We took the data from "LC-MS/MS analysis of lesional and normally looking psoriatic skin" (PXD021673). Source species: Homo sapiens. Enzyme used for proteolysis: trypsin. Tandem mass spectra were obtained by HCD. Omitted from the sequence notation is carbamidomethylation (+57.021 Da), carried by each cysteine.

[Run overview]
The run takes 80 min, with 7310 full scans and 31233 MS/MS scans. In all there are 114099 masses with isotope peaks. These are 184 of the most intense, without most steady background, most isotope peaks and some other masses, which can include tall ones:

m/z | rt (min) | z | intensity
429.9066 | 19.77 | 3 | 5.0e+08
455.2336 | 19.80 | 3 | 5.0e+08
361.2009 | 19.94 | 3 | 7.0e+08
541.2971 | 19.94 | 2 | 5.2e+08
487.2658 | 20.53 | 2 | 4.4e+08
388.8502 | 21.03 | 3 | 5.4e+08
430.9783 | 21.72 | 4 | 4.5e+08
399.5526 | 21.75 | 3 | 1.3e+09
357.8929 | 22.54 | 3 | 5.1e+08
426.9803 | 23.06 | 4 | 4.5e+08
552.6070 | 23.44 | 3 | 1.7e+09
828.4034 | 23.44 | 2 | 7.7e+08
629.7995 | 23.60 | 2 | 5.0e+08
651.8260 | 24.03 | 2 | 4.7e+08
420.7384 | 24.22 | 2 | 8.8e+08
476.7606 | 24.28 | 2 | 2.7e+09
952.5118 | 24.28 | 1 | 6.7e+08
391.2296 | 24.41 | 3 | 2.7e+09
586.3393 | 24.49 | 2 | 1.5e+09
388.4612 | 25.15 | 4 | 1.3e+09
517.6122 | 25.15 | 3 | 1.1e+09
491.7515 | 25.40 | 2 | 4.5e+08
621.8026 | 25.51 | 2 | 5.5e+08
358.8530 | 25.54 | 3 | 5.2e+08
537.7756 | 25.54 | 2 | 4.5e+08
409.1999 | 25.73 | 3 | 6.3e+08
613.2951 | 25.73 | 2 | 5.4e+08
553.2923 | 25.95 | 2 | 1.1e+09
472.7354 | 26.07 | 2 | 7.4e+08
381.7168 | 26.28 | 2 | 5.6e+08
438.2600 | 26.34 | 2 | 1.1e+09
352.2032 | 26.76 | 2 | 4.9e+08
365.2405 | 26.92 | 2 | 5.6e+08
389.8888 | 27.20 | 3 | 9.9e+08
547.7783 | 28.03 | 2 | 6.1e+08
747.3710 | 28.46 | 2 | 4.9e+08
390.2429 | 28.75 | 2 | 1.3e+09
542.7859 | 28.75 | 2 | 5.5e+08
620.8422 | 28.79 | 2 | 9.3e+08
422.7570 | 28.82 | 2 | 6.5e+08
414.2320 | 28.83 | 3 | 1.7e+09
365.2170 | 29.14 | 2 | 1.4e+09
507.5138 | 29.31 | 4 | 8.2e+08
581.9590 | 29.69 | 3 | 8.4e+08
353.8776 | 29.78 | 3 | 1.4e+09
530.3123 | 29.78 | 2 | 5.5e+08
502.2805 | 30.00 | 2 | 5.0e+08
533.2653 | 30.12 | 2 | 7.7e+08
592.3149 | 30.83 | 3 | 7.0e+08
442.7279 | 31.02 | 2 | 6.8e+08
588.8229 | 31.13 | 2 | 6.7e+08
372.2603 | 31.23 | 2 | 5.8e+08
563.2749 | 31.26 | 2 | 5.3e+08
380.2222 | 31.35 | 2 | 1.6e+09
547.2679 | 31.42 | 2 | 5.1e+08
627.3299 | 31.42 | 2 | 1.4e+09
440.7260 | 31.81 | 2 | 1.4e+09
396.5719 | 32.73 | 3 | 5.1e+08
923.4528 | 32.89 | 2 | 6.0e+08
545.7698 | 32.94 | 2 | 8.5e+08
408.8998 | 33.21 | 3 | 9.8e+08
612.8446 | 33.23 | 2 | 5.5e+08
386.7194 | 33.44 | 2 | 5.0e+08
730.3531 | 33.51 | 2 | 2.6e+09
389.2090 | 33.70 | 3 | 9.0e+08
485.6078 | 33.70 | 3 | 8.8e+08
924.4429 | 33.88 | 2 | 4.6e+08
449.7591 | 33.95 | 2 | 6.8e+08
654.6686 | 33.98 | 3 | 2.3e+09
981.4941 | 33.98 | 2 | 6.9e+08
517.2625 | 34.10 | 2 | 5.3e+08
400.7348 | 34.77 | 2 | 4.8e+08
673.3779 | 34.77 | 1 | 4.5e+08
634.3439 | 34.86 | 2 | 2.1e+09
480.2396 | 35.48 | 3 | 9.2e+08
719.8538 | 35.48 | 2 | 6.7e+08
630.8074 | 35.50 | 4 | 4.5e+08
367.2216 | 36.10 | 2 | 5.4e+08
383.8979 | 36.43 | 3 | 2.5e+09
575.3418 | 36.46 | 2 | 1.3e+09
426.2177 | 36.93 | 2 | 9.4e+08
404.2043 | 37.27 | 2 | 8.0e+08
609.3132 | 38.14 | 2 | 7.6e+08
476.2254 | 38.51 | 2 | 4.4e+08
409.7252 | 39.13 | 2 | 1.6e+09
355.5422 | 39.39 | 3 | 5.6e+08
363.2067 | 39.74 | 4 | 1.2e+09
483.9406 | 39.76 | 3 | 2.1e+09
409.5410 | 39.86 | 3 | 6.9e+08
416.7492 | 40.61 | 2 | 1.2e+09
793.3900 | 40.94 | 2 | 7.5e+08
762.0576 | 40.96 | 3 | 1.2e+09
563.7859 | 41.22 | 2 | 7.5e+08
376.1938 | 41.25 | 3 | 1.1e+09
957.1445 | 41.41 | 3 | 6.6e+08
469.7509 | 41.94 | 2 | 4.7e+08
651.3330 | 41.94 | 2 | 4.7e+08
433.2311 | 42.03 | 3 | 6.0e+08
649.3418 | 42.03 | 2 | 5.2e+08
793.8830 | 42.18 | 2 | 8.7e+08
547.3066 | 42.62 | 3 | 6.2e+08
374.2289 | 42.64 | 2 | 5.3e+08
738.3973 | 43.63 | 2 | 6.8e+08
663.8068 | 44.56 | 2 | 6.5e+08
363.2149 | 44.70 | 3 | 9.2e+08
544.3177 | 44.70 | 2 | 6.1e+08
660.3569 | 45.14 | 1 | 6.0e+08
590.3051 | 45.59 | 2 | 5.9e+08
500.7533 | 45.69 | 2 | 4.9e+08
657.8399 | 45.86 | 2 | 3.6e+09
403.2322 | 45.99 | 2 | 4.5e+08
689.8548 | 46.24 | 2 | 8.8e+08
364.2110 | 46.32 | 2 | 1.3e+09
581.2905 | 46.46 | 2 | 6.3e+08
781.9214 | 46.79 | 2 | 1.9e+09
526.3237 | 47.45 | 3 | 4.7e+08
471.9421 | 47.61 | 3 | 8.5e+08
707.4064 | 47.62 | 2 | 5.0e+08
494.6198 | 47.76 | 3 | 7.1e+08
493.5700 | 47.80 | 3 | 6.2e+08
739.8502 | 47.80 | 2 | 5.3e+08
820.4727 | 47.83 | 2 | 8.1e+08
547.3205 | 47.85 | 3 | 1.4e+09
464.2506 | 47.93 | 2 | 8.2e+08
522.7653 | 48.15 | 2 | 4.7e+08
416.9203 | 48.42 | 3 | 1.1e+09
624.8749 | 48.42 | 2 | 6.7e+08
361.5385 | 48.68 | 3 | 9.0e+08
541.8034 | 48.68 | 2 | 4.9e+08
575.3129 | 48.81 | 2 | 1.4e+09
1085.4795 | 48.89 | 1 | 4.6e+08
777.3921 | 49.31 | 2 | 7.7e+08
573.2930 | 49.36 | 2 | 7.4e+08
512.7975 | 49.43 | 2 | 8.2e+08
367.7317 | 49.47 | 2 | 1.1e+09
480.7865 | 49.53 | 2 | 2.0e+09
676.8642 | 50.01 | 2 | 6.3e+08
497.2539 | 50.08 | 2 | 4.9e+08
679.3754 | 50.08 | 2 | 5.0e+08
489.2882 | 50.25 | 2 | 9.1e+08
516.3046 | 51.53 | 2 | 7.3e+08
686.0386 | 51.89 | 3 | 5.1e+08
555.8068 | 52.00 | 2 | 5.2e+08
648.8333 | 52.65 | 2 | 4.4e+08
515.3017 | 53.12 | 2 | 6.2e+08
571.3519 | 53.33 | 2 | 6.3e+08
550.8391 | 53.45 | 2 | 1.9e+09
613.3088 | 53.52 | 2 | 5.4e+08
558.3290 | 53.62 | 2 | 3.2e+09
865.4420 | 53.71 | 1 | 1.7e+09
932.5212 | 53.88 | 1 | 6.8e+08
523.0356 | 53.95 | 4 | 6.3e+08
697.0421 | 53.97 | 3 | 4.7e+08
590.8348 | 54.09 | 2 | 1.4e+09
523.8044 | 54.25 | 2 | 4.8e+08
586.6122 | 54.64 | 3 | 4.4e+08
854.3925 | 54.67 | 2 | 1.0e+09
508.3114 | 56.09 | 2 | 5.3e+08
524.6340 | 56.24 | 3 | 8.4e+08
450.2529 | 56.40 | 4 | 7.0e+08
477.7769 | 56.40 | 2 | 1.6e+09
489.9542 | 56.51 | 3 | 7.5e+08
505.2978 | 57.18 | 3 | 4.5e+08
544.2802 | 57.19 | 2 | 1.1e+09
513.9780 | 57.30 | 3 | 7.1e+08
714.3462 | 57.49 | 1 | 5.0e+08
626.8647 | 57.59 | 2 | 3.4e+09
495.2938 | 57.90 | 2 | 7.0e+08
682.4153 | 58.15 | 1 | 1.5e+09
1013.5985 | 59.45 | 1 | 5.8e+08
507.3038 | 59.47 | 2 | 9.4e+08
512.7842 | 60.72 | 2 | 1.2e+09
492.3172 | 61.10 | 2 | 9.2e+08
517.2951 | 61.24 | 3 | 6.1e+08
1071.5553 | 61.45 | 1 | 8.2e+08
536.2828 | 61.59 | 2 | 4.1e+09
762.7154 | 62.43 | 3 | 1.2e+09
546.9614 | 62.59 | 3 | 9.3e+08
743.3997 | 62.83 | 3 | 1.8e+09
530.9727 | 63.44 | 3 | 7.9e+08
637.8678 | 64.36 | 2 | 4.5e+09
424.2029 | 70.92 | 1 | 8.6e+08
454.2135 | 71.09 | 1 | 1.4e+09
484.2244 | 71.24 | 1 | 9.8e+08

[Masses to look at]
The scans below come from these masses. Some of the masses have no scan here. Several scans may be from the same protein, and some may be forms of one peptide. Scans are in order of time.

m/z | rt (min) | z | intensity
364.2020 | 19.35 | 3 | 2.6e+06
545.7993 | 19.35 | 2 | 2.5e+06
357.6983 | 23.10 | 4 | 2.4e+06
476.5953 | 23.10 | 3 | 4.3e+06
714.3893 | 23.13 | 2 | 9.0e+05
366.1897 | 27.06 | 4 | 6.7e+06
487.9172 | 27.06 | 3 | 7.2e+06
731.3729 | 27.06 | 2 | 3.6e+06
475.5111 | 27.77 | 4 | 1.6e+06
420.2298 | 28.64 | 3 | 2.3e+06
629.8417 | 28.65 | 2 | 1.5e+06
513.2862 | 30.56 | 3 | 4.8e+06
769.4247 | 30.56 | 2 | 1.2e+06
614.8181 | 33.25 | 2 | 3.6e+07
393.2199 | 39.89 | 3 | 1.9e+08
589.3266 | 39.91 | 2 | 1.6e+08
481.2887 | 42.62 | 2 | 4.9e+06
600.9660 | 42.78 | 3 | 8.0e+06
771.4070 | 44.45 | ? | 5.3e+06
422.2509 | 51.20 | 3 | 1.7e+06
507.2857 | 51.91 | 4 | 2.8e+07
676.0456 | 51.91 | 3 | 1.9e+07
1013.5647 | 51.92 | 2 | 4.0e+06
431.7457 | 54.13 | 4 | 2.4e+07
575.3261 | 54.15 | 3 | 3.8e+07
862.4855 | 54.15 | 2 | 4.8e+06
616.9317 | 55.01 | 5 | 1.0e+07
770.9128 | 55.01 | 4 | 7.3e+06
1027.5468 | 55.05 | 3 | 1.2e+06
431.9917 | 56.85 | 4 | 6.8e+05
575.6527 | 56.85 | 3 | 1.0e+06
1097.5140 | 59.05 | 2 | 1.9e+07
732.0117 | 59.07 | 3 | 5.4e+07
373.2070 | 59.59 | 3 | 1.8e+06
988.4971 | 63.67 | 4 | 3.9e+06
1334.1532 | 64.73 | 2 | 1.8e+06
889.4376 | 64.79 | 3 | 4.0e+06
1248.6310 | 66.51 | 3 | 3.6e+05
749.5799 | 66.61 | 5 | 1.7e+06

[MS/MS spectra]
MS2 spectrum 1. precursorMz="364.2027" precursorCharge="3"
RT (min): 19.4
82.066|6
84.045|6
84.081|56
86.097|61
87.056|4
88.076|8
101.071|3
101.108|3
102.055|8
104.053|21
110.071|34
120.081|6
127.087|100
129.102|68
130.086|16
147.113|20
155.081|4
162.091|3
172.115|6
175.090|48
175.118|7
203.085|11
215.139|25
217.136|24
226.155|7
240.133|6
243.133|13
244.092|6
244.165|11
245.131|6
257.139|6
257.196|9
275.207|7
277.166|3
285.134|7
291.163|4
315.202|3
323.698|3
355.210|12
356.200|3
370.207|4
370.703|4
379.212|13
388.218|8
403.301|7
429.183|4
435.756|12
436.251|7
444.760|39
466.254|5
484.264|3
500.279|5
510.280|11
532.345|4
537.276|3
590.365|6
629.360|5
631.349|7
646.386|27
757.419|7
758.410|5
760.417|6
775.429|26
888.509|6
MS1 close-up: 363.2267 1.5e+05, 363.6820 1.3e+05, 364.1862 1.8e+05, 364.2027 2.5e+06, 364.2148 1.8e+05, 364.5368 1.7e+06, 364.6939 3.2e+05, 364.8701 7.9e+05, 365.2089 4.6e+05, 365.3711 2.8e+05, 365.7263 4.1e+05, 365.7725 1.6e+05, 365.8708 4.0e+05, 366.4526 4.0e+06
Assigned peaks:
147.113 y1
275.207 y2
403.301 y3
532.345 y4
646.386 y5
323.698 y5++
775.429 y6
388.218 y6++
888.509 y7
444.760 y7++
510.280 y8++
203.085 b2
129.102 y1-H2O
130.086 y1-NH3
257.196 y2-H2O
629.360 y5-NH3
757.419 y6-H2O
758.410 y6-NH3
379.212 y6-H2O++
435.756 y7-H2O++
436.251 y7-NH3++
175.090 a2
215.139 LE-CO internal
217.136 ML-CO internal
243.133 LE internal
244.092 EN internal
245.131 ML internal
500.279 NEKK internal
84.045 immonium E-H2O
84.081 immonium K-NH3
86.097 immonium L/I
87.056 immonium N
101.108 immonium K
102.055 immonium E
104.053 immonium M
Top candidate: AMLENEKKK
Assignment confidence: 0.99

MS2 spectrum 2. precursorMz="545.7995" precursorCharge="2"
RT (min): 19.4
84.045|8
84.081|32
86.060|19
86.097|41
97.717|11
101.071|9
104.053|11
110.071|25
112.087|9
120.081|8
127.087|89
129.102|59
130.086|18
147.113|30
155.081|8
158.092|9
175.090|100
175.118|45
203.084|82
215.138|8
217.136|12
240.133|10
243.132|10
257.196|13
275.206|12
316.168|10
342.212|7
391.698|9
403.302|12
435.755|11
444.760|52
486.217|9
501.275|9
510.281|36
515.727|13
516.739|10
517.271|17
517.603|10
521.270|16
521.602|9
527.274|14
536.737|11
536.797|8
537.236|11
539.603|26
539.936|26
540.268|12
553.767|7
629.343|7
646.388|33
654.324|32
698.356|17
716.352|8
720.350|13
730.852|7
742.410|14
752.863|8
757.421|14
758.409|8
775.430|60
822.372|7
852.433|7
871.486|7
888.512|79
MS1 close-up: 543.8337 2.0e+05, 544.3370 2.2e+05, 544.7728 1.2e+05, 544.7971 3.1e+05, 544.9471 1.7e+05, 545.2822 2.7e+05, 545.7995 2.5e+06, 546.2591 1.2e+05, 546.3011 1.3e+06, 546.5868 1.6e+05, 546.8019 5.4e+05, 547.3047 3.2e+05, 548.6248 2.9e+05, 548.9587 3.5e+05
Same neutral mass as scan 1, in a different charge state and at about the same time. The peaks in common include that scan's y1, y2, y3, y5, y6, y7, y7++ and y8++.
Assigned peaks:
147.113 y1
275.206 y2
403.302 y3
646.388 y5
775.430 y6
888.512 y7
444.760 y7++
510.281 y8++
203.084 b2
316.168 b3
129.102 y1-H2O
130.086 y1-NH3
257.196 y2-H2O
757.421 y6-H2O
758.409 y6-NH3
871.486 y7-NH3
435.755 y7-H2O++
501.275 y8-H2O++
175.090 a2
536.797 precursor-H2O++
215.138 LE-CO internal
243.132 LE internal
486.217 LENE internal
84.045 immonium E-H2O
84.081 immonium K-NH3
86.097 immonium L/I
104.053 immonium M
Top candidate: AMLENEKKK
Assignment confidence: 0.99

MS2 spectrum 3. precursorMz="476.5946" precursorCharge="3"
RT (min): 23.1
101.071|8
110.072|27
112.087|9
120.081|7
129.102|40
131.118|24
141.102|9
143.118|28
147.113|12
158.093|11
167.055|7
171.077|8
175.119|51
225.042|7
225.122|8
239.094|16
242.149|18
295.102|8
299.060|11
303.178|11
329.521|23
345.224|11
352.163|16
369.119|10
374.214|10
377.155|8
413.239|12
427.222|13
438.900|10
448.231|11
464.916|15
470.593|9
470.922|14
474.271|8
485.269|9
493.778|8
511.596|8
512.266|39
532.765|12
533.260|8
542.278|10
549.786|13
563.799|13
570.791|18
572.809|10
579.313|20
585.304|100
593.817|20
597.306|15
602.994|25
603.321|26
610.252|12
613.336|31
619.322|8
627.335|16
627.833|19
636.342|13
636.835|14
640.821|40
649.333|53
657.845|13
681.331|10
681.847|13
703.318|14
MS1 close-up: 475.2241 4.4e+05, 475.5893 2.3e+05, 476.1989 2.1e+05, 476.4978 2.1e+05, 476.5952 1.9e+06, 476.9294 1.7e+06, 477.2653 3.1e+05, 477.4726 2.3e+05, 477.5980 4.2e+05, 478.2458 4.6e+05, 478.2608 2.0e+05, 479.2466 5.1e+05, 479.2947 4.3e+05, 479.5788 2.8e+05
Assigned peaks:
175.119 y1
345.224 y3
474.271 y4
493.778 y8++
593.817 y10++
657.845 y11++
438.900 y11+++
242.149 b2
413.239 b7++
542.278 b9++
570.791 b10++
627.335 b11++
158.093 y1-NH3
585.304 y5-H2O
485.269 y8-NH3++
549.786 y9-NH3++
649.333 y11-NH3++
225.122 b2-NH3
470.593 precursor-H2O+++
470.922 precursor-NH3+++
101.071 immonium Q
112.087 immonium R-NH3
627.833 b11++ 13C
Top candidate: LQAERAREEGIR
Assignment confidence: 0.99

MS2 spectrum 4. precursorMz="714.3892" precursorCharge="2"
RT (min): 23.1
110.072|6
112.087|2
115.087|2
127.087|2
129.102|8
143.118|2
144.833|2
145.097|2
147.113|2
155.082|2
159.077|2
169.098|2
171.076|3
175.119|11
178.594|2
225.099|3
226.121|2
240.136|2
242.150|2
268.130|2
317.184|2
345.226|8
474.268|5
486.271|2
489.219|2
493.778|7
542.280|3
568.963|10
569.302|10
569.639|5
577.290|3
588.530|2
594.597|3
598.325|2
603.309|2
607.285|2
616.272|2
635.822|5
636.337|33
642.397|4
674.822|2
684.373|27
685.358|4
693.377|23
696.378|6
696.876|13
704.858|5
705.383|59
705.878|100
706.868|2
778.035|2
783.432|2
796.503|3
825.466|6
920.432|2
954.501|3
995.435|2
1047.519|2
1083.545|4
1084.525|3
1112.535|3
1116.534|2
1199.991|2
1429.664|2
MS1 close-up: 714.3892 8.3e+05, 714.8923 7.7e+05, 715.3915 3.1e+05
The same neutral mass as scan 3, at another charge and at about the same time. Recurring here: scan 3's b2, b9++, y1, y3, y4 and y8++.
Assigned peaks:
175.119 y1
345.226 y3
474.268 y4
603.309 y5
493.778 y8++
242.150 b2
598.325 b5
825.466 b7
954.501 b8
1083.545 b9
542.280 b9++
705.383 precursor-H2O++
705.878 precursor-NH3++
112.087 immonium R-NH3
Top candidate: LQAERAREEGIR
Assignment confidence: 0.99

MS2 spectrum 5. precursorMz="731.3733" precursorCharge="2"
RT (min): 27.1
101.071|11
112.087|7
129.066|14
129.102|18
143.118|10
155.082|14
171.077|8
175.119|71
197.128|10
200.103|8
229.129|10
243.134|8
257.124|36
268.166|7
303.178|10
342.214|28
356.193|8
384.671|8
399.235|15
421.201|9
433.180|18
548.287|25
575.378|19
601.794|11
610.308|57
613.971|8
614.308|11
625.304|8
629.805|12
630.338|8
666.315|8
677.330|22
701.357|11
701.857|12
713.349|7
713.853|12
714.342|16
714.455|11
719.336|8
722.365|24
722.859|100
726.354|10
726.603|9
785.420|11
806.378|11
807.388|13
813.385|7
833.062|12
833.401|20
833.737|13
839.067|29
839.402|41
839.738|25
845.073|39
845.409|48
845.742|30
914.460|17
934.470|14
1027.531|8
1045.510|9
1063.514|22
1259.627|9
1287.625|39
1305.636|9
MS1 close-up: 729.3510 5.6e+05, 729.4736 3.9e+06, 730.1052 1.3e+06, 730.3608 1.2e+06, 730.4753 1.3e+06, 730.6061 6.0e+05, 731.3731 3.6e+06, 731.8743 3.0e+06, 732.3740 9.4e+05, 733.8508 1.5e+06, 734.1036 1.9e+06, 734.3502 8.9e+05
Assigned peaks:
175.119 y1
548.287 y4
677.330 y5
806.378 y6
934.470 y7
1063.514 y8
610.308 y9++
243.134 b2
399.235 b3
785.420 b6
914.460 b7
1287.625 b10
1045.510 y8-H2O
601.794 y9-NH3++
666.315 y10-NH3++
1259.627 a10
722.365 precursor-H2O++
722.859 precursor-NH3++
112.087 immonium R-NH3
Top candidate: IEREKEELMER
Assignment confidence: 0.99

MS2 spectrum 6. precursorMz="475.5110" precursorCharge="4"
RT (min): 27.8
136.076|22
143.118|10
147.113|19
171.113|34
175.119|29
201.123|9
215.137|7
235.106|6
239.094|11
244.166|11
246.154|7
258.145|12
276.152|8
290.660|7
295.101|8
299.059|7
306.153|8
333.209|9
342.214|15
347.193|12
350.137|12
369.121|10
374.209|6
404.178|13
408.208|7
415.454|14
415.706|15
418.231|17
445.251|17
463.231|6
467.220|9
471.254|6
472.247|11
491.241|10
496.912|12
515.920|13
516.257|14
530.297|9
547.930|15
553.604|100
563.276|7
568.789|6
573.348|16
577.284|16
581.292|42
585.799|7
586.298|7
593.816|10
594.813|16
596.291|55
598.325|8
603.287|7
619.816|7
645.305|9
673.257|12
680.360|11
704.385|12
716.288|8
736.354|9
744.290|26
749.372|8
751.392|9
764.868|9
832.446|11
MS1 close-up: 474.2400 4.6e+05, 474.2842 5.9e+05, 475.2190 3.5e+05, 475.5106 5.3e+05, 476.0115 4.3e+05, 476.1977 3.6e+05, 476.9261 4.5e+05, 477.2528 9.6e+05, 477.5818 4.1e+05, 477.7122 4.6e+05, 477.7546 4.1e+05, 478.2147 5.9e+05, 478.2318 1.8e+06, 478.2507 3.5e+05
Assigned peaks:
175.119 y1
246.154 y2
374.209 y3
445.251 y4
573.348 y5
704.385 y6
832.446 y7
530.297 y9++
594.813 y10++
598.325 b5
408.208 y7-NH3++
472.247 y8-NH3++
585.799 y10-H2O++
586.298 y10-NH3++
290.660 b5-H2O++
471.254 precursor-NH3++++
Top candidate: RKPDTIEVQQMKAQAR
Assignment confidence: 0.99

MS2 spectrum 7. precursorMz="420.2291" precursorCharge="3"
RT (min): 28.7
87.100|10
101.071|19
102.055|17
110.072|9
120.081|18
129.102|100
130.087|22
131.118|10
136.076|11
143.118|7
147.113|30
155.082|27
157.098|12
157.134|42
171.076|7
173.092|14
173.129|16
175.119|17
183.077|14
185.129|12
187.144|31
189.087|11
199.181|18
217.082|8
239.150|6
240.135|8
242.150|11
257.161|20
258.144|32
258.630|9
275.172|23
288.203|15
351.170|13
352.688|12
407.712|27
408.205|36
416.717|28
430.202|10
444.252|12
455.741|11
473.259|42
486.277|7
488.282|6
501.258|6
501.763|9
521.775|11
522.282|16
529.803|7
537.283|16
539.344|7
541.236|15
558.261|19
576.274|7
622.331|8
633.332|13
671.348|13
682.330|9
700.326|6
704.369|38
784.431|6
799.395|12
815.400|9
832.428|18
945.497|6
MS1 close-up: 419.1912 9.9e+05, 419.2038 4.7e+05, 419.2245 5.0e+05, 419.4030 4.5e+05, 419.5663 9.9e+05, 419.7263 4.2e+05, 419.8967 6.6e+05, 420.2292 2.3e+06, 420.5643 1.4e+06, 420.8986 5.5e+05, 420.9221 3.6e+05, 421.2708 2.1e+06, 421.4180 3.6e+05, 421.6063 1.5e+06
Assigned peaks:
147.113 y1
275.172 y2
633.332 y5
704.369 y6
352.688 y6++
832.428 y7
416.717 y7++
473.259 y8++
529.803 y9++
129.102 y1-H2O
130.087 y1-NH3
257.161 y2-H2O
258.144 y2-NH3
815.400 y7-NH3
407.712 y7-H2O++
408.205 y7-NH3++
183.077 b2-H2O
102.055 a1
173.092 a2
430.202 ASRD internal
101.071 immonium Q
Top candidate: EALLQASRDQK
Assignment confidence: 0.99

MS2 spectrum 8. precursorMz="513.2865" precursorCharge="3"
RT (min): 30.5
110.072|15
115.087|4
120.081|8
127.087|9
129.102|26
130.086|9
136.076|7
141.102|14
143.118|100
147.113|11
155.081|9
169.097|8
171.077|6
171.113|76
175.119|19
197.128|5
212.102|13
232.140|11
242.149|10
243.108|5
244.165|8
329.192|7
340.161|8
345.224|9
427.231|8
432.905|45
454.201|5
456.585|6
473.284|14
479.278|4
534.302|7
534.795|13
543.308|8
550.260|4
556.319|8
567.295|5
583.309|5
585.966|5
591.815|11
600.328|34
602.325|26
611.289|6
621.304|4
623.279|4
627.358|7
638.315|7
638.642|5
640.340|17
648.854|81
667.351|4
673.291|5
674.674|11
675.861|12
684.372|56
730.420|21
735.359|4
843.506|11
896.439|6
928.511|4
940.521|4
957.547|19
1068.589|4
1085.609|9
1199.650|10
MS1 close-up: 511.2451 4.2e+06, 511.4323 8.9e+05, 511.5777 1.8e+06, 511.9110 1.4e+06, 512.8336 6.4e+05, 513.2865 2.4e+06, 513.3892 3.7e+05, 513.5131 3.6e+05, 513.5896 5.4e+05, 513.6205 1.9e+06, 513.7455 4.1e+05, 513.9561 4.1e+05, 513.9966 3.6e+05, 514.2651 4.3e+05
Assigned peaks:
175.119 y1
345.224 y3
473.284 y4
602.325 y5
730.420 y6
843.506 y7
957.547 y8
479.278 y8++
1085.609 y9
543.308 y9++
1199.650 y10
600.328 y10++
648.854 y11++
432.905 y11+++
684.372 y12++
456.585 y12+++
171.113 b2
242.149 b3
940.521 y8-NH3
1068.589 y9-NH3
534.302 y9-H2O++
534.795 y9-NH3++
591.815 y10-NH3++
640.340 y11-NH3++
675.861 y12-NH3++
143.118 a2
141.102 AP-CO internal
169.097 AP internal
212.102 PN internal
243.108 NQ internal
340.161 PNQ internal
454.201 PNQN internal
Top candidate: AVAPNQNLKEQGLR
Assignment confidence: 0.99

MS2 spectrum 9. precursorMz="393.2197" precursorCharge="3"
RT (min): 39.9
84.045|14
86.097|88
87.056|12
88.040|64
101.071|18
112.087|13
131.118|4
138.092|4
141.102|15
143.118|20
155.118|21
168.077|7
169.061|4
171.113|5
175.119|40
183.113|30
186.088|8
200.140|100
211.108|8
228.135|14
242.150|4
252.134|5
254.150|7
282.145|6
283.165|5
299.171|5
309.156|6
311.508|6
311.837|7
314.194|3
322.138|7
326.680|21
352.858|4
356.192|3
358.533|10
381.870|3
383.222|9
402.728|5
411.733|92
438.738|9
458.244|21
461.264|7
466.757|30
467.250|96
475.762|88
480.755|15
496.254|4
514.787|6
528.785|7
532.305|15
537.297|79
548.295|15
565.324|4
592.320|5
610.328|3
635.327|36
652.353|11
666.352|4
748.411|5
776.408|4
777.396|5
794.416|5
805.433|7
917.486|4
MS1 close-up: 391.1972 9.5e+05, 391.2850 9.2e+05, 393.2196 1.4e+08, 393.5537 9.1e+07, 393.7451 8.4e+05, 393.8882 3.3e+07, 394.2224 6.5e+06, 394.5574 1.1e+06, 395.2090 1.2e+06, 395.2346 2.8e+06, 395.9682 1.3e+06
Assigned peaks:
175.119 y1
565.324 y4
283.165 y4++
652.353 y5
326.680 y5++
383.222 y6++
411.733 y7++
475.762 y8++
532.305 y9++
228.135 b2
356.192 b3
314.194 y2-NH3
461.264 y3-NH3
548.295 y4-NH3
635.327 y5-NH3
748.411 y6-NH3
805.433 y7-NH3
402.728 y7-H2O++
466.757 y8-H2O++
467.250 y8-NH3++
211.108 b2-NH3
87.056 a1
200.140 a2
143.118 GI-CO internal
171.113 GI internal
186.088 QG internal
242.150 LQ internal
299.171 LQG internal
322.138 SSF internal
84.045 immonium Q-NH3
86.097 immonium L/I
101.071 immonium Q
112.087 immonium R-NH3
Top candidate: NLQGISSFRR
Assignment confidence: 0.99

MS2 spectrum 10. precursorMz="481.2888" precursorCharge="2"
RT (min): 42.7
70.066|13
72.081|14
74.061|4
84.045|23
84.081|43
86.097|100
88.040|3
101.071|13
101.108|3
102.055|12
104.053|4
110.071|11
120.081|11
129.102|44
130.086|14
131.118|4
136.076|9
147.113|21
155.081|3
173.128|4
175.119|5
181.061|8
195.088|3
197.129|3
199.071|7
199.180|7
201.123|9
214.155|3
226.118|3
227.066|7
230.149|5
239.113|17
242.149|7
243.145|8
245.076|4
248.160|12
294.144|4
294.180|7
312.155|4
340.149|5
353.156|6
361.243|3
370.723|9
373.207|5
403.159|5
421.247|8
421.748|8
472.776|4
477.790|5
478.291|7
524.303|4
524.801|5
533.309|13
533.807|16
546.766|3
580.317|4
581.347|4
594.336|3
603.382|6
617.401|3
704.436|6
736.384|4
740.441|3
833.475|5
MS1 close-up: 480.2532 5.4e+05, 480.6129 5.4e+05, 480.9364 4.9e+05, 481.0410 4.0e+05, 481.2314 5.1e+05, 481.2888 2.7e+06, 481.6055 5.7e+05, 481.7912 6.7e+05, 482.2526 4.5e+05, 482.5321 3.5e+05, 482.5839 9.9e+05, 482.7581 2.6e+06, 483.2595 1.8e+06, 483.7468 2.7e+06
Assigned peaks:
147.113 y1
294.180 y2
617.401 y5
704.436 y6
833.475 y7
129.102 y1-H2O
130.086 y1-NH3
101.108 a1
230.149 a2
472.776 precursor-NH3++
70.066 immonium P
84.045 immonium E-H2O
84.081 immonium K-NH3
86.097 immonium L/I
102.055 immonium E
120.081 immonium F
Top candidate: KESPLLFK
Assignment confidence: 0.99

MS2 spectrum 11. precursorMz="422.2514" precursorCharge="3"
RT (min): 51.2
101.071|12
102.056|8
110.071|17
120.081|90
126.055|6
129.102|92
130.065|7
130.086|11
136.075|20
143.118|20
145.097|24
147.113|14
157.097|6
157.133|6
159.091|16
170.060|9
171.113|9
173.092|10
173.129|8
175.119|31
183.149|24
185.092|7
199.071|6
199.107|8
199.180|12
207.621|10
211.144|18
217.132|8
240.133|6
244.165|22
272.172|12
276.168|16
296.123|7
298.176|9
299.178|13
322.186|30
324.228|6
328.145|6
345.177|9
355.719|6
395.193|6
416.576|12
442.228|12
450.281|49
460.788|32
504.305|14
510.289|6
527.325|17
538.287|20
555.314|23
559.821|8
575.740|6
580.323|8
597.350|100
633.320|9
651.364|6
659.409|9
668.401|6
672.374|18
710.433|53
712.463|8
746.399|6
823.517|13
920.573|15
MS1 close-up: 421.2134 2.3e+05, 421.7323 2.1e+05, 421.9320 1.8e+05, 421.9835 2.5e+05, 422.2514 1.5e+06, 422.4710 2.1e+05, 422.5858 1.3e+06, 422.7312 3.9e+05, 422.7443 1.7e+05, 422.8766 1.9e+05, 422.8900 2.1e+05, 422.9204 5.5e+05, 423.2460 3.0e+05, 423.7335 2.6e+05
Against scan 10, this peptide measures about 303.17 Da heavier. Moved by the same mass: scan 10's y1 to 450.281 (y3 here), y2 to 597.350 (y4 here), y5 to 920.573 (y7 here).
Assigned peaks:
175.119 y1
322.186 y2
450.281 y3
597.350 y4
299.178 y4++
710.433 y5
355.719 y5++
823.517 y6
920.573 y7
460.788 y7++
504.305 y8++
345.177 b3
173.092 b3++
442.228 b4
555.314 b5
668.401 b6
217.132 y3-NH3++
580.323 y4-NH3
559.821 y9-H2O++
240.133 b2-H2O
538.287 b5-NH3
651.364 b6-NH3
416.576 precursor-NH3+++
157.097 SP-CO internal
183.149 PL-CO internal
185.092 SP internal
211.144 PL internal
276.168 FK internal
298.176 SPL internal
324.228 PLL internal
102.056 immonium E
120.081 immonium F
Top candidate: KESPLLFKFR
Assignment confidence: 0.99

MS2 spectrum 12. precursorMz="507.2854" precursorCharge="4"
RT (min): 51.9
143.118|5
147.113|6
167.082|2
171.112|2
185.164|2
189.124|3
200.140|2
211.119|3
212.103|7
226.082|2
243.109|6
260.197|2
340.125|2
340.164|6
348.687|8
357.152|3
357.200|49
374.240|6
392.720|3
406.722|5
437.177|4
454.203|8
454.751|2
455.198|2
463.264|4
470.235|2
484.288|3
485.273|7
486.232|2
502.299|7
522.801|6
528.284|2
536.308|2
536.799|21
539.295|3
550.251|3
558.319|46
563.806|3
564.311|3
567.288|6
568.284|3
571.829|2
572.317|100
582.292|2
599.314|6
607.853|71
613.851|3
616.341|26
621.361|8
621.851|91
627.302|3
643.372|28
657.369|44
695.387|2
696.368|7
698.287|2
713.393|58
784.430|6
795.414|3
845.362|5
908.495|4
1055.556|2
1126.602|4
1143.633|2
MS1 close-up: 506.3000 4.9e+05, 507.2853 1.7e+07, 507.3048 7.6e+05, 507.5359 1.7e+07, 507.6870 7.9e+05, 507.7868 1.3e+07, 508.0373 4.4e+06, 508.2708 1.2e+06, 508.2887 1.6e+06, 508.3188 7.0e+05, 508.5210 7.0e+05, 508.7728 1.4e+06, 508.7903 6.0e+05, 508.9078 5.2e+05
Assigned peaks:
147.113 y1
260.197 y2
374.240 y3
502.299 y4
616.341 y5
713.393 y6
357.200 y6++
784.430 y7
392.720 y7++
607.853 y11++
486.232 b4
406.722 b7++
463.264 b8++
536.799 b9++
1143.633 b10
572.317 b10++
621.851 b11++
657.369 b12++
484.288 y4-H2O
485.273 y4-NH3
599.314 y5-NH3
696.368 y6-NH3
348.687 y6-NH3++
211.119 b2-NH3
340.164 b3-NH3
795.414 b7-NH3
908.495 b8-NH3
454.751 b8-NH3++
1055.556 b9-NH3
528.284 b9-NH3++
1126.602 b10-NH3
563.806 b10-NH3++
143.118 GI-CO internal
171.112 GI internal
212.103 PN internal
243.109 NQ internal
357.152 NQN internal
454.203 PNQN internal
470.235 NQNL internal
567.288 PNQNL internal
564.311 b10-NH3++ 13C
Top candidate: AREEGIRLFAVAPNQNLK
Assignment confidence: 0.99

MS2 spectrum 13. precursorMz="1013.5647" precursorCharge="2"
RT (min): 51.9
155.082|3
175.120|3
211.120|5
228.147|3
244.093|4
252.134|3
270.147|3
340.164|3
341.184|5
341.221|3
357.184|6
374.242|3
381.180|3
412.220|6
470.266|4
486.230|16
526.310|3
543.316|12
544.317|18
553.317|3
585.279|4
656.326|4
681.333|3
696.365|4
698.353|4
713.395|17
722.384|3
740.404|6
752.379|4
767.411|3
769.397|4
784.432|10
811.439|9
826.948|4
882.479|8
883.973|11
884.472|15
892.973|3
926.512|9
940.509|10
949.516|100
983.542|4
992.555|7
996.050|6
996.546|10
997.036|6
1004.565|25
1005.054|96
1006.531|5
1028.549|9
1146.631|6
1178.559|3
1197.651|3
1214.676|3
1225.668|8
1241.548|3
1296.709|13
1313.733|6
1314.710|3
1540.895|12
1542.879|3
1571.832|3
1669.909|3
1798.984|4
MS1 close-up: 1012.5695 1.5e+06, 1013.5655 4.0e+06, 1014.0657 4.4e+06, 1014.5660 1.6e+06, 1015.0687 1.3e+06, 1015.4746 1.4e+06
The same neutral mass as scan 12, in a different charge state and at about the same time. The peaks in common include that scan's b4, y3, y6 and y7.
Assigned peaks:
374.242 y3
713.395 y6
784.432 y7
1214.676 y11
1540.895 y14
1798.984 y16
228.147 b2
357.184 b3
486.230 b4
656.326 b6
1313.733 b12
826.948 b15++
883.973 b16++
940.509 b17++
696.365 y6-NH3
767.411 y7-NH3
1197.651 y11-NH3
211.120 b2-NH3
340.164 b3-NH3
1225.668 b11-NH3
1296.709 b12-NH3
1004.565 precursor-H2O++
1005.054 precursor-NH3++
884.472 b16++ 13C
Top candidate: AREEGIRLFAVAPNQNLK
Assignment confidence: 0.99

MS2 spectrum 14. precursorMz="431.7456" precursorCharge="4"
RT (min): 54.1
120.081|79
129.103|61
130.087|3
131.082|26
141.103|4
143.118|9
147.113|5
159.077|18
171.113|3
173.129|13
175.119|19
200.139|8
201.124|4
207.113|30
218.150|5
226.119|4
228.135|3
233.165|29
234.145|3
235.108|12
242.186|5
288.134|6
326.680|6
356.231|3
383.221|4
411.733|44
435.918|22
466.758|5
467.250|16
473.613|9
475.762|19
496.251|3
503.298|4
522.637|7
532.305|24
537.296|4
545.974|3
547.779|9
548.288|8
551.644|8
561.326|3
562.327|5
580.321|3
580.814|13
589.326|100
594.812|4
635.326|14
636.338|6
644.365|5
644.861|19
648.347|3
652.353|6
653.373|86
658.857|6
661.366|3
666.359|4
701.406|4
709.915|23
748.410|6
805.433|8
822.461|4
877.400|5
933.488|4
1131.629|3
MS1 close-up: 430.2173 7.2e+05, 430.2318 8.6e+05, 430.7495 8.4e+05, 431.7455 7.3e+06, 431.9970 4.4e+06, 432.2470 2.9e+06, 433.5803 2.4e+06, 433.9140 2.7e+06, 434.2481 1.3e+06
Relative to scan 9, this peptide measures about 546.32 Da heavier. The peaks in common include scan 9's y1, y5, y5++, y6++, y7++, y8++ and y9++.
Assigned peaks:
175.119 y1
652.353 y5
326.680 y5++
383.221 y6++
822.461 y7
411.733 y7++
475.762 y8++
532.305 y9++
589.326 y10++
653.373 y11++
435.918 y11+++
709.915 y12++
473.613 y12+++
522.637 y13+++
551.644 y14+++
159.077 b2
661.366 b6
635.326 y5-NH3
748.410 y6-NH3
805.433 y7-NH3
933.488 y8-NH3
466.758 y8-H2O++
467.250 y8-NH3++
580.814 y10-NH3++
644.365 y11-H2O++
644.861 y11-NH3++
701.406 y12-NH3++
288.134 b3-H2O
131.082 a2
143.118 GI-CO internal
171.113 GI internal
173.129 IS-CO internal
200.139 NL-CO internal
201.124 IS internal
207.113 SF-CO internal
228.135 NL internal
235.108 SF internal
242.186 IK internal
356.231 IKN internal
503.298 FIKN internal
120.081 immonium F
Top candidate: ASFIKNLQGISSFRR
Assignment confidence: 0.99

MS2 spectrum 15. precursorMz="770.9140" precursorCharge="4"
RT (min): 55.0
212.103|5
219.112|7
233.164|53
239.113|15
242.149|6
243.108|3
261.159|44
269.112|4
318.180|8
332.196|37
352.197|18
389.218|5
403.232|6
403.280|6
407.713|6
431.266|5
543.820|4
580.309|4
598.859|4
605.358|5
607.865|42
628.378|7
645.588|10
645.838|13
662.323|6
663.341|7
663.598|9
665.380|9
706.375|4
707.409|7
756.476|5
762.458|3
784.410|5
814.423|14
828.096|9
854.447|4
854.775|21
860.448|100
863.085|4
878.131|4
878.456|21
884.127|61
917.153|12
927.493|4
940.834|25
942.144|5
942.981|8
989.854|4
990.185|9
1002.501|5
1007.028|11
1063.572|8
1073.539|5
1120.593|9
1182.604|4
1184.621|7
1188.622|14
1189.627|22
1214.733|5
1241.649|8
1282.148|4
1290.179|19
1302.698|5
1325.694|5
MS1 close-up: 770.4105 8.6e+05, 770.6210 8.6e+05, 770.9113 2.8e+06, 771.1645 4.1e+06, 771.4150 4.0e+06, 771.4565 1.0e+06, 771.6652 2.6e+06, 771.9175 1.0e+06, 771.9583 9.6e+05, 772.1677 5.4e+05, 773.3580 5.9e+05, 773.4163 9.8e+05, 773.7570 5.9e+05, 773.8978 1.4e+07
Assigned peaks:
580.309 y4
814.423 y6
407.713 y6++
1002.501 y8
1073.539 y9
878.456 y15++
942.981 y16++
1007.028 y17++
1063.572 y18++
1120.593 y19++
1184.621 y20++
1241.649 y21++
828.096 y21+++
1290.179 y22++
860.448 y22+++
1325.694 y23++
884.127 y23+++
917.153 y24+++
940.834 y25+++
989.854 y26+++
261.159 b2
332.196 b3
431.266 b4
233.164 a2
212.103 PN internal
219.112 FA internal
242.149 AVA internal
243.108 NQ internal
318.180 FAV internal
389.218 FAVA internal
990.185 y26+++ 13C
Top candidate: LFAVAPNQNLKEQGLRDIASTPHELYR
Assignment confidence: 0.99

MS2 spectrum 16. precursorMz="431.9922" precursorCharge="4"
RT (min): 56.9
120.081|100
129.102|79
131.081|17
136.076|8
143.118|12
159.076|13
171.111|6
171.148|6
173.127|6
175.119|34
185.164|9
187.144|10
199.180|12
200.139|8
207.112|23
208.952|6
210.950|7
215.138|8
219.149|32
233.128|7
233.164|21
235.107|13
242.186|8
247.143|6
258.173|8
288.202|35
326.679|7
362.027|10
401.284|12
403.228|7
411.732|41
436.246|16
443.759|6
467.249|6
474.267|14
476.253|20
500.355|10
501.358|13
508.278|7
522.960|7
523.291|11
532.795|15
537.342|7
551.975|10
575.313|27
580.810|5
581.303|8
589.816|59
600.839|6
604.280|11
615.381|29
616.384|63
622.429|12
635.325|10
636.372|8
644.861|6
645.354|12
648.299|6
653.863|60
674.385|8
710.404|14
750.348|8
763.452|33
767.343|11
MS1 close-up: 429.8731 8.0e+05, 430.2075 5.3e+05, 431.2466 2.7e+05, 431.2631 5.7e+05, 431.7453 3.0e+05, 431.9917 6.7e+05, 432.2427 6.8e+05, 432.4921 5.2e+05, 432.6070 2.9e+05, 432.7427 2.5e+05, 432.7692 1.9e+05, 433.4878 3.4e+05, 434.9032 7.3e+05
Compared with scan 14, this peptide measures about 0.99 Da heavier. Shared peaks include that scan's b2, y1, y5++ and y7++. Shifted by that mass, divided by the ion's charge: scan 14's y8++ to 476.253, y9++ to 532.795, y10++ to 589.816, y11++ to 653.863, y11+++ to 436.246.
Assigned peaks:
175.119 y1
326.679 y5++
411.732 y7++
476.253 y8++
532.795 y9++
589.816 y10++
653.863 y11++
436.246 y11+++
710.404 y12++
522.960 y13+++
551.975 y14+++
159.076 b2
580.810 b11++
635.325 y5-NH3
467.249 y8-H2O++
581.303 y10-NH3++
644.861 y11-H2O++
645.354 y11-NH3++
131.081 a2
143.118 GI-CO internal
171.111 GI internal
207.112 SF-CO internal
235.107 SF internal
242.186 IK internal
120.081 immonium F
523.291 y13+++ 13C
Top candidate: ASFIKNLQ(+0.98)GISSFRR
Assignment confidence: 0.99

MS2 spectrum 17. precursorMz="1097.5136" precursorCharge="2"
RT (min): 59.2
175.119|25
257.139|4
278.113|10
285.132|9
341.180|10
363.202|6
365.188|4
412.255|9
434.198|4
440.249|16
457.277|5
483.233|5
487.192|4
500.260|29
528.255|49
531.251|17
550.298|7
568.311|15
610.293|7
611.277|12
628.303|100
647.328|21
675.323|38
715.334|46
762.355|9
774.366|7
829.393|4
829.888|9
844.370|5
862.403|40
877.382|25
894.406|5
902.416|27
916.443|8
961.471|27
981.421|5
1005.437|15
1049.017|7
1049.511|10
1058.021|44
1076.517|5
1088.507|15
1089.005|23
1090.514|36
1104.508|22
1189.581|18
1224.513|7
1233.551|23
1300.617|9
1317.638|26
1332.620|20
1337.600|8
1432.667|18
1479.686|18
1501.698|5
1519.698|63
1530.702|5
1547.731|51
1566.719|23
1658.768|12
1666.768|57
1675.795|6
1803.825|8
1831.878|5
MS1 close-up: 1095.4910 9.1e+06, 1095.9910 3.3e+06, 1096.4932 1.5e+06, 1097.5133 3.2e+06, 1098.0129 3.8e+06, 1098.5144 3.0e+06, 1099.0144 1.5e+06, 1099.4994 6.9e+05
Assigned peaks:
175.119 y1
434.198 y4
531.251 y5
628.303 y6
715.334 y7
862.403 y8
961.471 y9
1090.514 y10
1189.581 y11
1317.638 y12
1432.667 y13
1519.698 y14
1666.768 y15
1803.825 y16
902.416 y16++
278.113 b3
528.255 b5
675.323 b6
762.355 b7
877.382 b8
1005.437 b9
1104.508 b10
1233.551 b11
1332.620 b12
1479.686 b13
1566.719 b14
610.293 y6-H2O
611.277 y6-NH3
1300.617 y12-NH3
1501.698 y14-H2O
500.260 a5
647.328 a6
1076.517 a10
1088.507 precursor-H2O++
1089.005 precursor-NH3++
257.139 HF-CO internal
285.132 HF internal
487.192 HFSD internal
Top candidate: YGGLHFSDQVEVFSPPGSDR
Assignment confidence: 0.99

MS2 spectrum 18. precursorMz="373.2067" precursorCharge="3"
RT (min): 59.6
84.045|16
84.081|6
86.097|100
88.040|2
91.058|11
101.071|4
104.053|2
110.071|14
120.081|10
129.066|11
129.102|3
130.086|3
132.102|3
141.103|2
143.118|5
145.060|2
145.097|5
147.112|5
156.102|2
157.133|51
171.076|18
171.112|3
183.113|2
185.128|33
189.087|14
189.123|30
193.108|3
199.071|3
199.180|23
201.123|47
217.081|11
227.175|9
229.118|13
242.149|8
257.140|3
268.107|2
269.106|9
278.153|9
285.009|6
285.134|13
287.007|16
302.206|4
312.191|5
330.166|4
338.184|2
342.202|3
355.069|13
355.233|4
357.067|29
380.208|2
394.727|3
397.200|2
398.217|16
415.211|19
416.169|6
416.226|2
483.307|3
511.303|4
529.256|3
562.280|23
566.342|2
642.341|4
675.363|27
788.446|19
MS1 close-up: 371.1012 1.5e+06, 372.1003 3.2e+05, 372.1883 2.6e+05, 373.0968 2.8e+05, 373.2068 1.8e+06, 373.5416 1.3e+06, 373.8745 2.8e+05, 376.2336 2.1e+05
Assigned peaks:
147.112 y1
278.153 y2
415.211 y3
562.280 y4
675.363 y5
338.184 y5++
788.446 y6
394.727 y6++
217.081 b2
330.166 b3
129.102 y1-H2O
130.086 y1-NH3
397.200 y3-H2O
199.071 b2-H2O
189.087 a2
342.202 DIL internal
398.217 LFH internal
511.303 LLFH internal
529.256 LFHM internal
84.081 immonium K-NH3
86.097 immonium L/I
88.040 immonium D
104.053 immonium M
110.071 immonium H
120.081 immonium F
Top candidate: TDILLFHMK
Assignment confidence: 0.99

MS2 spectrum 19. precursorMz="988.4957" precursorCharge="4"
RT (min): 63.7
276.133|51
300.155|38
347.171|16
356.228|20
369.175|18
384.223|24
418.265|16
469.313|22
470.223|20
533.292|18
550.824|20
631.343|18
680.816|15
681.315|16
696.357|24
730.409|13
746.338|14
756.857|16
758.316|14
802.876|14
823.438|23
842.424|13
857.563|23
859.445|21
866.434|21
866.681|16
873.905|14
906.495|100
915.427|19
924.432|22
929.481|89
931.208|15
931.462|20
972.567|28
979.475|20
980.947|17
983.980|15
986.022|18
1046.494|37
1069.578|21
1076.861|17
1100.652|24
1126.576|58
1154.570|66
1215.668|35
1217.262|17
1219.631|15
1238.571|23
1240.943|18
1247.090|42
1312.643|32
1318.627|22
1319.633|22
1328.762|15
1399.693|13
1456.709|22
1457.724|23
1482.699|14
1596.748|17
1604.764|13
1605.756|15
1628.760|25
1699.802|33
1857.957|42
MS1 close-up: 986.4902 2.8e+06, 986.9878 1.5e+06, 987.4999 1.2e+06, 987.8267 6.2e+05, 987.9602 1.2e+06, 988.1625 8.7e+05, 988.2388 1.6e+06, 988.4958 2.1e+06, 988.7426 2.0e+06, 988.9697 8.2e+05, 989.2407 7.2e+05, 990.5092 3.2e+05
Assigned peaks:
857.563 y7
550.824 y9++
1215.668 y10
1328.762 y11
823.438 y14++
1857.957 y16
929.481 y16++
986.022 y17++
1154.570 y29+++
1217.262 y31+++
1240.943 y32+++
300.155 b3
756.857 b13++
873.905 b15++
924.432 b16++
1046.494 b18++
369.175 b4-H2O
470.223 b5-H2O
915.427 b16-H2O++
980.947 b17-H2O++
Top candidate: DIASTPHELYRNDYATMLPDSTEIDQDTINRIIK as its M+2 isotope
Assignment confidence: 0.90

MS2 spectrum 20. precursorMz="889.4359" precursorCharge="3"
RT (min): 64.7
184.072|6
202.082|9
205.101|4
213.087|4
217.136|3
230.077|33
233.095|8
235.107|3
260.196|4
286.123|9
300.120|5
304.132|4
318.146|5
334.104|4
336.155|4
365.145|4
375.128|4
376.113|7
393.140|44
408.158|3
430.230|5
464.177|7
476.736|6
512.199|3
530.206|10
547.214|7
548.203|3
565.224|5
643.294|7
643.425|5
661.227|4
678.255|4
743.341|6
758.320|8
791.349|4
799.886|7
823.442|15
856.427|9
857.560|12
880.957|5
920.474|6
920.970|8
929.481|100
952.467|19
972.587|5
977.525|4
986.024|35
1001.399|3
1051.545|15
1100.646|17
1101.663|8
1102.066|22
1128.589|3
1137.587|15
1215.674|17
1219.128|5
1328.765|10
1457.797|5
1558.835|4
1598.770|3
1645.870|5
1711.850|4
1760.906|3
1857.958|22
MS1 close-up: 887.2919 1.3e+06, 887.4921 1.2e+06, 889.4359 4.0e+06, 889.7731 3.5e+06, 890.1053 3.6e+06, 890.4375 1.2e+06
Assigned peaks:
260.196 y2
643.425 y5
857.560 y7
972.587 y8
1100.646 y9
1215.674 y10
1328.765 y11
1457.797 y12
1558.835 y13
1645.870 y14
823.442 y14++
1760.906 y15
880.957 y15++
1857.958 y16
929.481 y16++
986.024 y17++
1051.545 y18++
1102.066 y19++
1137.587 y20++
1219.128 y21++
230.077 b2
393.140 b3
464.177 b4
565.224 b5
920.474 y16-H2O++
920.970 y16-NH3++
1128.589 y20-H2O++
375.128 b3-H2O
376.113 b3-NH3
547.214 b5-H2O
548.203 b5-NH3
678.255 b6-H2O
791.349 b7-H2O
202.082 a2
365.145 a3
205.101 TM-CO internal
213.087 PD internal
233.095 TM internal
235.107 YA internal
286.123 ATM-H2O internal
300.120 PDS internal
304.132 ATM internal
318.146 YAT-H2O internal
336.155 YAT internal
530.206 PDSTE internal
643.294 PDSTEI internal
Top candidate: NDYATMLPDSTEIDQDTINRIIK
Assignment confidence: 0.99

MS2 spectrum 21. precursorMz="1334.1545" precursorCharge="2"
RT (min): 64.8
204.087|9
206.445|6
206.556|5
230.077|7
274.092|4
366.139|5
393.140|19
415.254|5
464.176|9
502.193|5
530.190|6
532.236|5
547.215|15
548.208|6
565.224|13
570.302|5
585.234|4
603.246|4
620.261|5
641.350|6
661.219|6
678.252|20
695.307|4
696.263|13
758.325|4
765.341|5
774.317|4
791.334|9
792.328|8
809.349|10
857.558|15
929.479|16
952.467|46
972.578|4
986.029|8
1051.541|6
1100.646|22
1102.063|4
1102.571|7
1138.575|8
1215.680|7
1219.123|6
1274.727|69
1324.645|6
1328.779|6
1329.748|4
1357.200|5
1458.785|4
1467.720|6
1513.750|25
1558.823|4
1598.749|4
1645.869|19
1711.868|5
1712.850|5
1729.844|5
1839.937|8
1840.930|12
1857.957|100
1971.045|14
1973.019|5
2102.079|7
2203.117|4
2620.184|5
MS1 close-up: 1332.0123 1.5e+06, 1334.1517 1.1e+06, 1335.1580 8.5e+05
Assigned peaks:
857.558 y7
972.578 y8
1100.646 y9
1215.680 y10
1558.823 y13
1645.869 y14
1857.957 y16
929.479 y16++
1971.045 y17
986.029 y17++
2102.079 y18
1051.541 y18++
2203.117 y19
1102.063 y19++
1219.123 y21++
230.077 b2
393.140 b3
464.176 b4
565.224 b5
696.263 b6
809.349 b7
1839.937 y16-H2O
1840.930 y16-NH3
547.215 b5-H2O
548.208 b5-NH3
678.252 b6-H2O
791.334 b7-H2O
792.328 b7-NH3
1324.645 precursor-H2O++
1102.571 y19++ 13C
Top candidate: NDYATMLPDSTEIDQDTINRIIK as its M+1 isotope
Assignment confidence: 0.99

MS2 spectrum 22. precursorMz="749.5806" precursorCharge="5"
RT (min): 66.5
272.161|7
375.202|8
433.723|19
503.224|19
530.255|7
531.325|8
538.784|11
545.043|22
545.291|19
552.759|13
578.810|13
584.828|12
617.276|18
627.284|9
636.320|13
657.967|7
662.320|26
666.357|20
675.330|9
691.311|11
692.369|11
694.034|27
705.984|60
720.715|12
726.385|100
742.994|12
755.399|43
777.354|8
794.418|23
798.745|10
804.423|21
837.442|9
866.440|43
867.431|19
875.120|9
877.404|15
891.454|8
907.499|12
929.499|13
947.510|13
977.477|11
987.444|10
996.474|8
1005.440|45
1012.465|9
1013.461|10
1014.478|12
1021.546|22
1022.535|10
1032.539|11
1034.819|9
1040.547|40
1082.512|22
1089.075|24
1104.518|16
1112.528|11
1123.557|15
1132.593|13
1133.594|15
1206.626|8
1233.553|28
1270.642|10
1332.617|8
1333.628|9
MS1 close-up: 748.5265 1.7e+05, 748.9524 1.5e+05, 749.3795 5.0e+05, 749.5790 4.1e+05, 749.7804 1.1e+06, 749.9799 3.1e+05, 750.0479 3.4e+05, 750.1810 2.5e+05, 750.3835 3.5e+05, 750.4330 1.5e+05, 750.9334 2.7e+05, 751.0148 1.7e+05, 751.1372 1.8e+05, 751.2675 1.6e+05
Assigned peaks:
666.357 y6
794.418 y7
907.499 y8
1021.546 y9
1040.547 y19++
694.034 y19+++
1089.075 y20++
726.385 y20+++
1132.593 y21++
755.399 y21+++
804.423 y22+++
837.442 y23+++
675.330 b6
1005.440 b9
503.224 b9++
1104.518 b10
552.759 b10++
1233.553 b11
617.276 b11++
1332.617 b12
1333.628 b12 13C
Top candidate: YGGLHFSDQVEVFSPPGSDRASFIKNLQGISSFR as its M+1 isotope
Assignment confidence: 0.90

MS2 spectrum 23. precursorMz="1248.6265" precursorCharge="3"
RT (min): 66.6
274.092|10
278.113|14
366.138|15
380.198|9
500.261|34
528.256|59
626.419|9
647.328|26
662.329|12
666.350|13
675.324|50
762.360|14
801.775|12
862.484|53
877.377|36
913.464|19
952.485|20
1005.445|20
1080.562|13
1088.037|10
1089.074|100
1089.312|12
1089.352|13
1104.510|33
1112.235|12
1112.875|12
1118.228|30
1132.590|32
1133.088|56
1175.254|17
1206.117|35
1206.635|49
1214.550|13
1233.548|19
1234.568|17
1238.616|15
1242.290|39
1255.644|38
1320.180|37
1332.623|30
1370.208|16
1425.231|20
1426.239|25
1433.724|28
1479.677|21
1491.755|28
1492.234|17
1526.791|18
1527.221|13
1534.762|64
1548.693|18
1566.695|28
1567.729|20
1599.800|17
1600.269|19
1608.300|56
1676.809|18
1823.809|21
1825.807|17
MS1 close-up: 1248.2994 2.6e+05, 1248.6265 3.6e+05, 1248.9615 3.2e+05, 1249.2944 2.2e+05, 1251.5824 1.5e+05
Assigned peaks:
666.350 y6
862.484 y15++
1089.074 y20++
1132.590 y21++
1206.117 y22++
1255.644 y23++
1320.180 y24++
1433.724 y26++
1534.762 y28++
1608.300 y29++
1676.809 y30++
278.113 b3
528.256 b5
675.324 b6
762.360 b7
877.377 b8
1005.445 b9
1104.510 b10
1233.548 b11
1332.623 b12
1479.677 b13
1566.695 b14
1080.562 y20-NH3++
1425.231 y26-NH3++
1599.800 y29-NH3++
1548.693 b14-H2O
500.261 a5
647.328 a6
1242.290 precursor-H2O+++
1133.088 y21++ 13C
Top candidate: YGGLHFSDQVEVFSPPGSDRASFIKNLQGISSFR as its M+1 isotope
Assignment confidence: 0.90

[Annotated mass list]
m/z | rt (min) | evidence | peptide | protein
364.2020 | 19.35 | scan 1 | AMLENEKKK | MSN
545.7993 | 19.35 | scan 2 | AMLENEKKK | MSN
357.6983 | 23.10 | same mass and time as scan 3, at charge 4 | LQAERAREEGIR | COL6A2
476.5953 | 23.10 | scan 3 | LQAERAREEGIR | COL6A2
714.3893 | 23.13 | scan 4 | LQAERAREEGIR | COL6A2
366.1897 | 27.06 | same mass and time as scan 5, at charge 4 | IEREKEELMER | MSN (or a close relative)
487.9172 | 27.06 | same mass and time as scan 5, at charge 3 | IEREKEELMER | MSN (or a close relative)
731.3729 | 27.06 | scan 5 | IEREKEELMER | MSN (or a close relative)
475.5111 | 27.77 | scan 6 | RKPDTIEVQQMKAQAR | MSN (or a close relative)
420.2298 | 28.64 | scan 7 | EALLQASRDQK | MSN
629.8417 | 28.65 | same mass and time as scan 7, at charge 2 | EALLQASRDQK | MSN
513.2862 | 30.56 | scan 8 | AVAPNQNLKEQGLR | COL6A2
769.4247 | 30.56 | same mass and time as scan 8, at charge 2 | AVAPNQNLKEQGLR | COL6A2
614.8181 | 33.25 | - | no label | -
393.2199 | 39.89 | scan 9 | NLQGISSFRR | COL6A2
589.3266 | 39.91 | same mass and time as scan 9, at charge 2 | NLQGISSFRR | COL6A2
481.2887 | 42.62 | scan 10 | KESPLLFK | MSN
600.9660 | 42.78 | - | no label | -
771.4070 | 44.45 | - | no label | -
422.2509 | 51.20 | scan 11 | KESPLLFKFR | MSN
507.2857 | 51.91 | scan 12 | AREEGIRLFAVAPNQNLK | COL6A2
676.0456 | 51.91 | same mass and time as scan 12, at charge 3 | AREEGIRLFAVAPNQNLK | COL6A2
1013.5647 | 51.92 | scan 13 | AREEGIRLFAVAPNQNLK | COL6A2
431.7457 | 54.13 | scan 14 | ASFIKNLQGISSFRR | COL6A2
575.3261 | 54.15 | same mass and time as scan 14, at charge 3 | ASFIKNLQGISSFRR | COL6A2
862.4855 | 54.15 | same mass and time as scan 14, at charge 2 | ASFIKNLQGISSFRR | COL6A2
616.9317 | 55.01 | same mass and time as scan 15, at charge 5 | LFAVAPNQNLKEQGLRDIASTPHELYR | COL6A2
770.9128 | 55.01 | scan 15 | LFAVAPNQNLKEQGLRDIASTPHELYR | COL6A2
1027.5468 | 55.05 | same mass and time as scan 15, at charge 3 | LFAVAPNQNLKEQGLRDIASTPHELYR | COL6A2
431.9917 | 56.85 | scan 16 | ASFIKNLQ(+0.98)GISSFRR | COL6A2
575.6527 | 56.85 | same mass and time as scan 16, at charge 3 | ASFIKNLQ(+0.98)GISSFRR | COL6A2
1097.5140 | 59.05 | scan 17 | YGGLHFSDQVEVFSPPGSDR | COL6A2
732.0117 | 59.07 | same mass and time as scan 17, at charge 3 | YGGLHFSDQVEVFSPPGSDR | COL6A2
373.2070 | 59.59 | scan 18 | TDILLFHMK | COL6A2
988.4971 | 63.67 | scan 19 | DIASTPHELYRNDYATMLPDSTEIDQDTINRIIK as its M+2 isotope | COL6A2
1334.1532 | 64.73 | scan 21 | NDYATMLPDSTEIDQDTINRIIK as its M+1 isotope | COL6A2
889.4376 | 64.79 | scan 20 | NDYATMLPDSTEIDQDTINRIIK | COL6A2
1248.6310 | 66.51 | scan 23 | YGGLHFSDQVEVFSPPGSDRASFIKNLQGISSFR as its M+1 isotope | COL6A2
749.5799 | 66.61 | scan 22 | YGGLHFSDQVEVFSPPGSDRASFIKNLQGISSFR as its M+1 isotope | COL6A2

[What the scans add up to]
- Scans 1, 2, 5, 6, 7, 10 and 11: 6 peptides of Moesin (MSN, P26038). These scans cover residues 72-81, 295-310, 321-329, 340-350 and 401-411 of its 577 residues. 2 of the peptides could also come from a close relative.
- Scans 3, 4, 8, 9, 12, 13, 14, 15, 16, 17, 18, 19, 20, 21, 22 and 23: 11 peptides of Collagen alpha-2(VI) chain (COL6A2, P12110). These scans cover residues 63-71, 96-130 and 175-236 of its 1019 residues.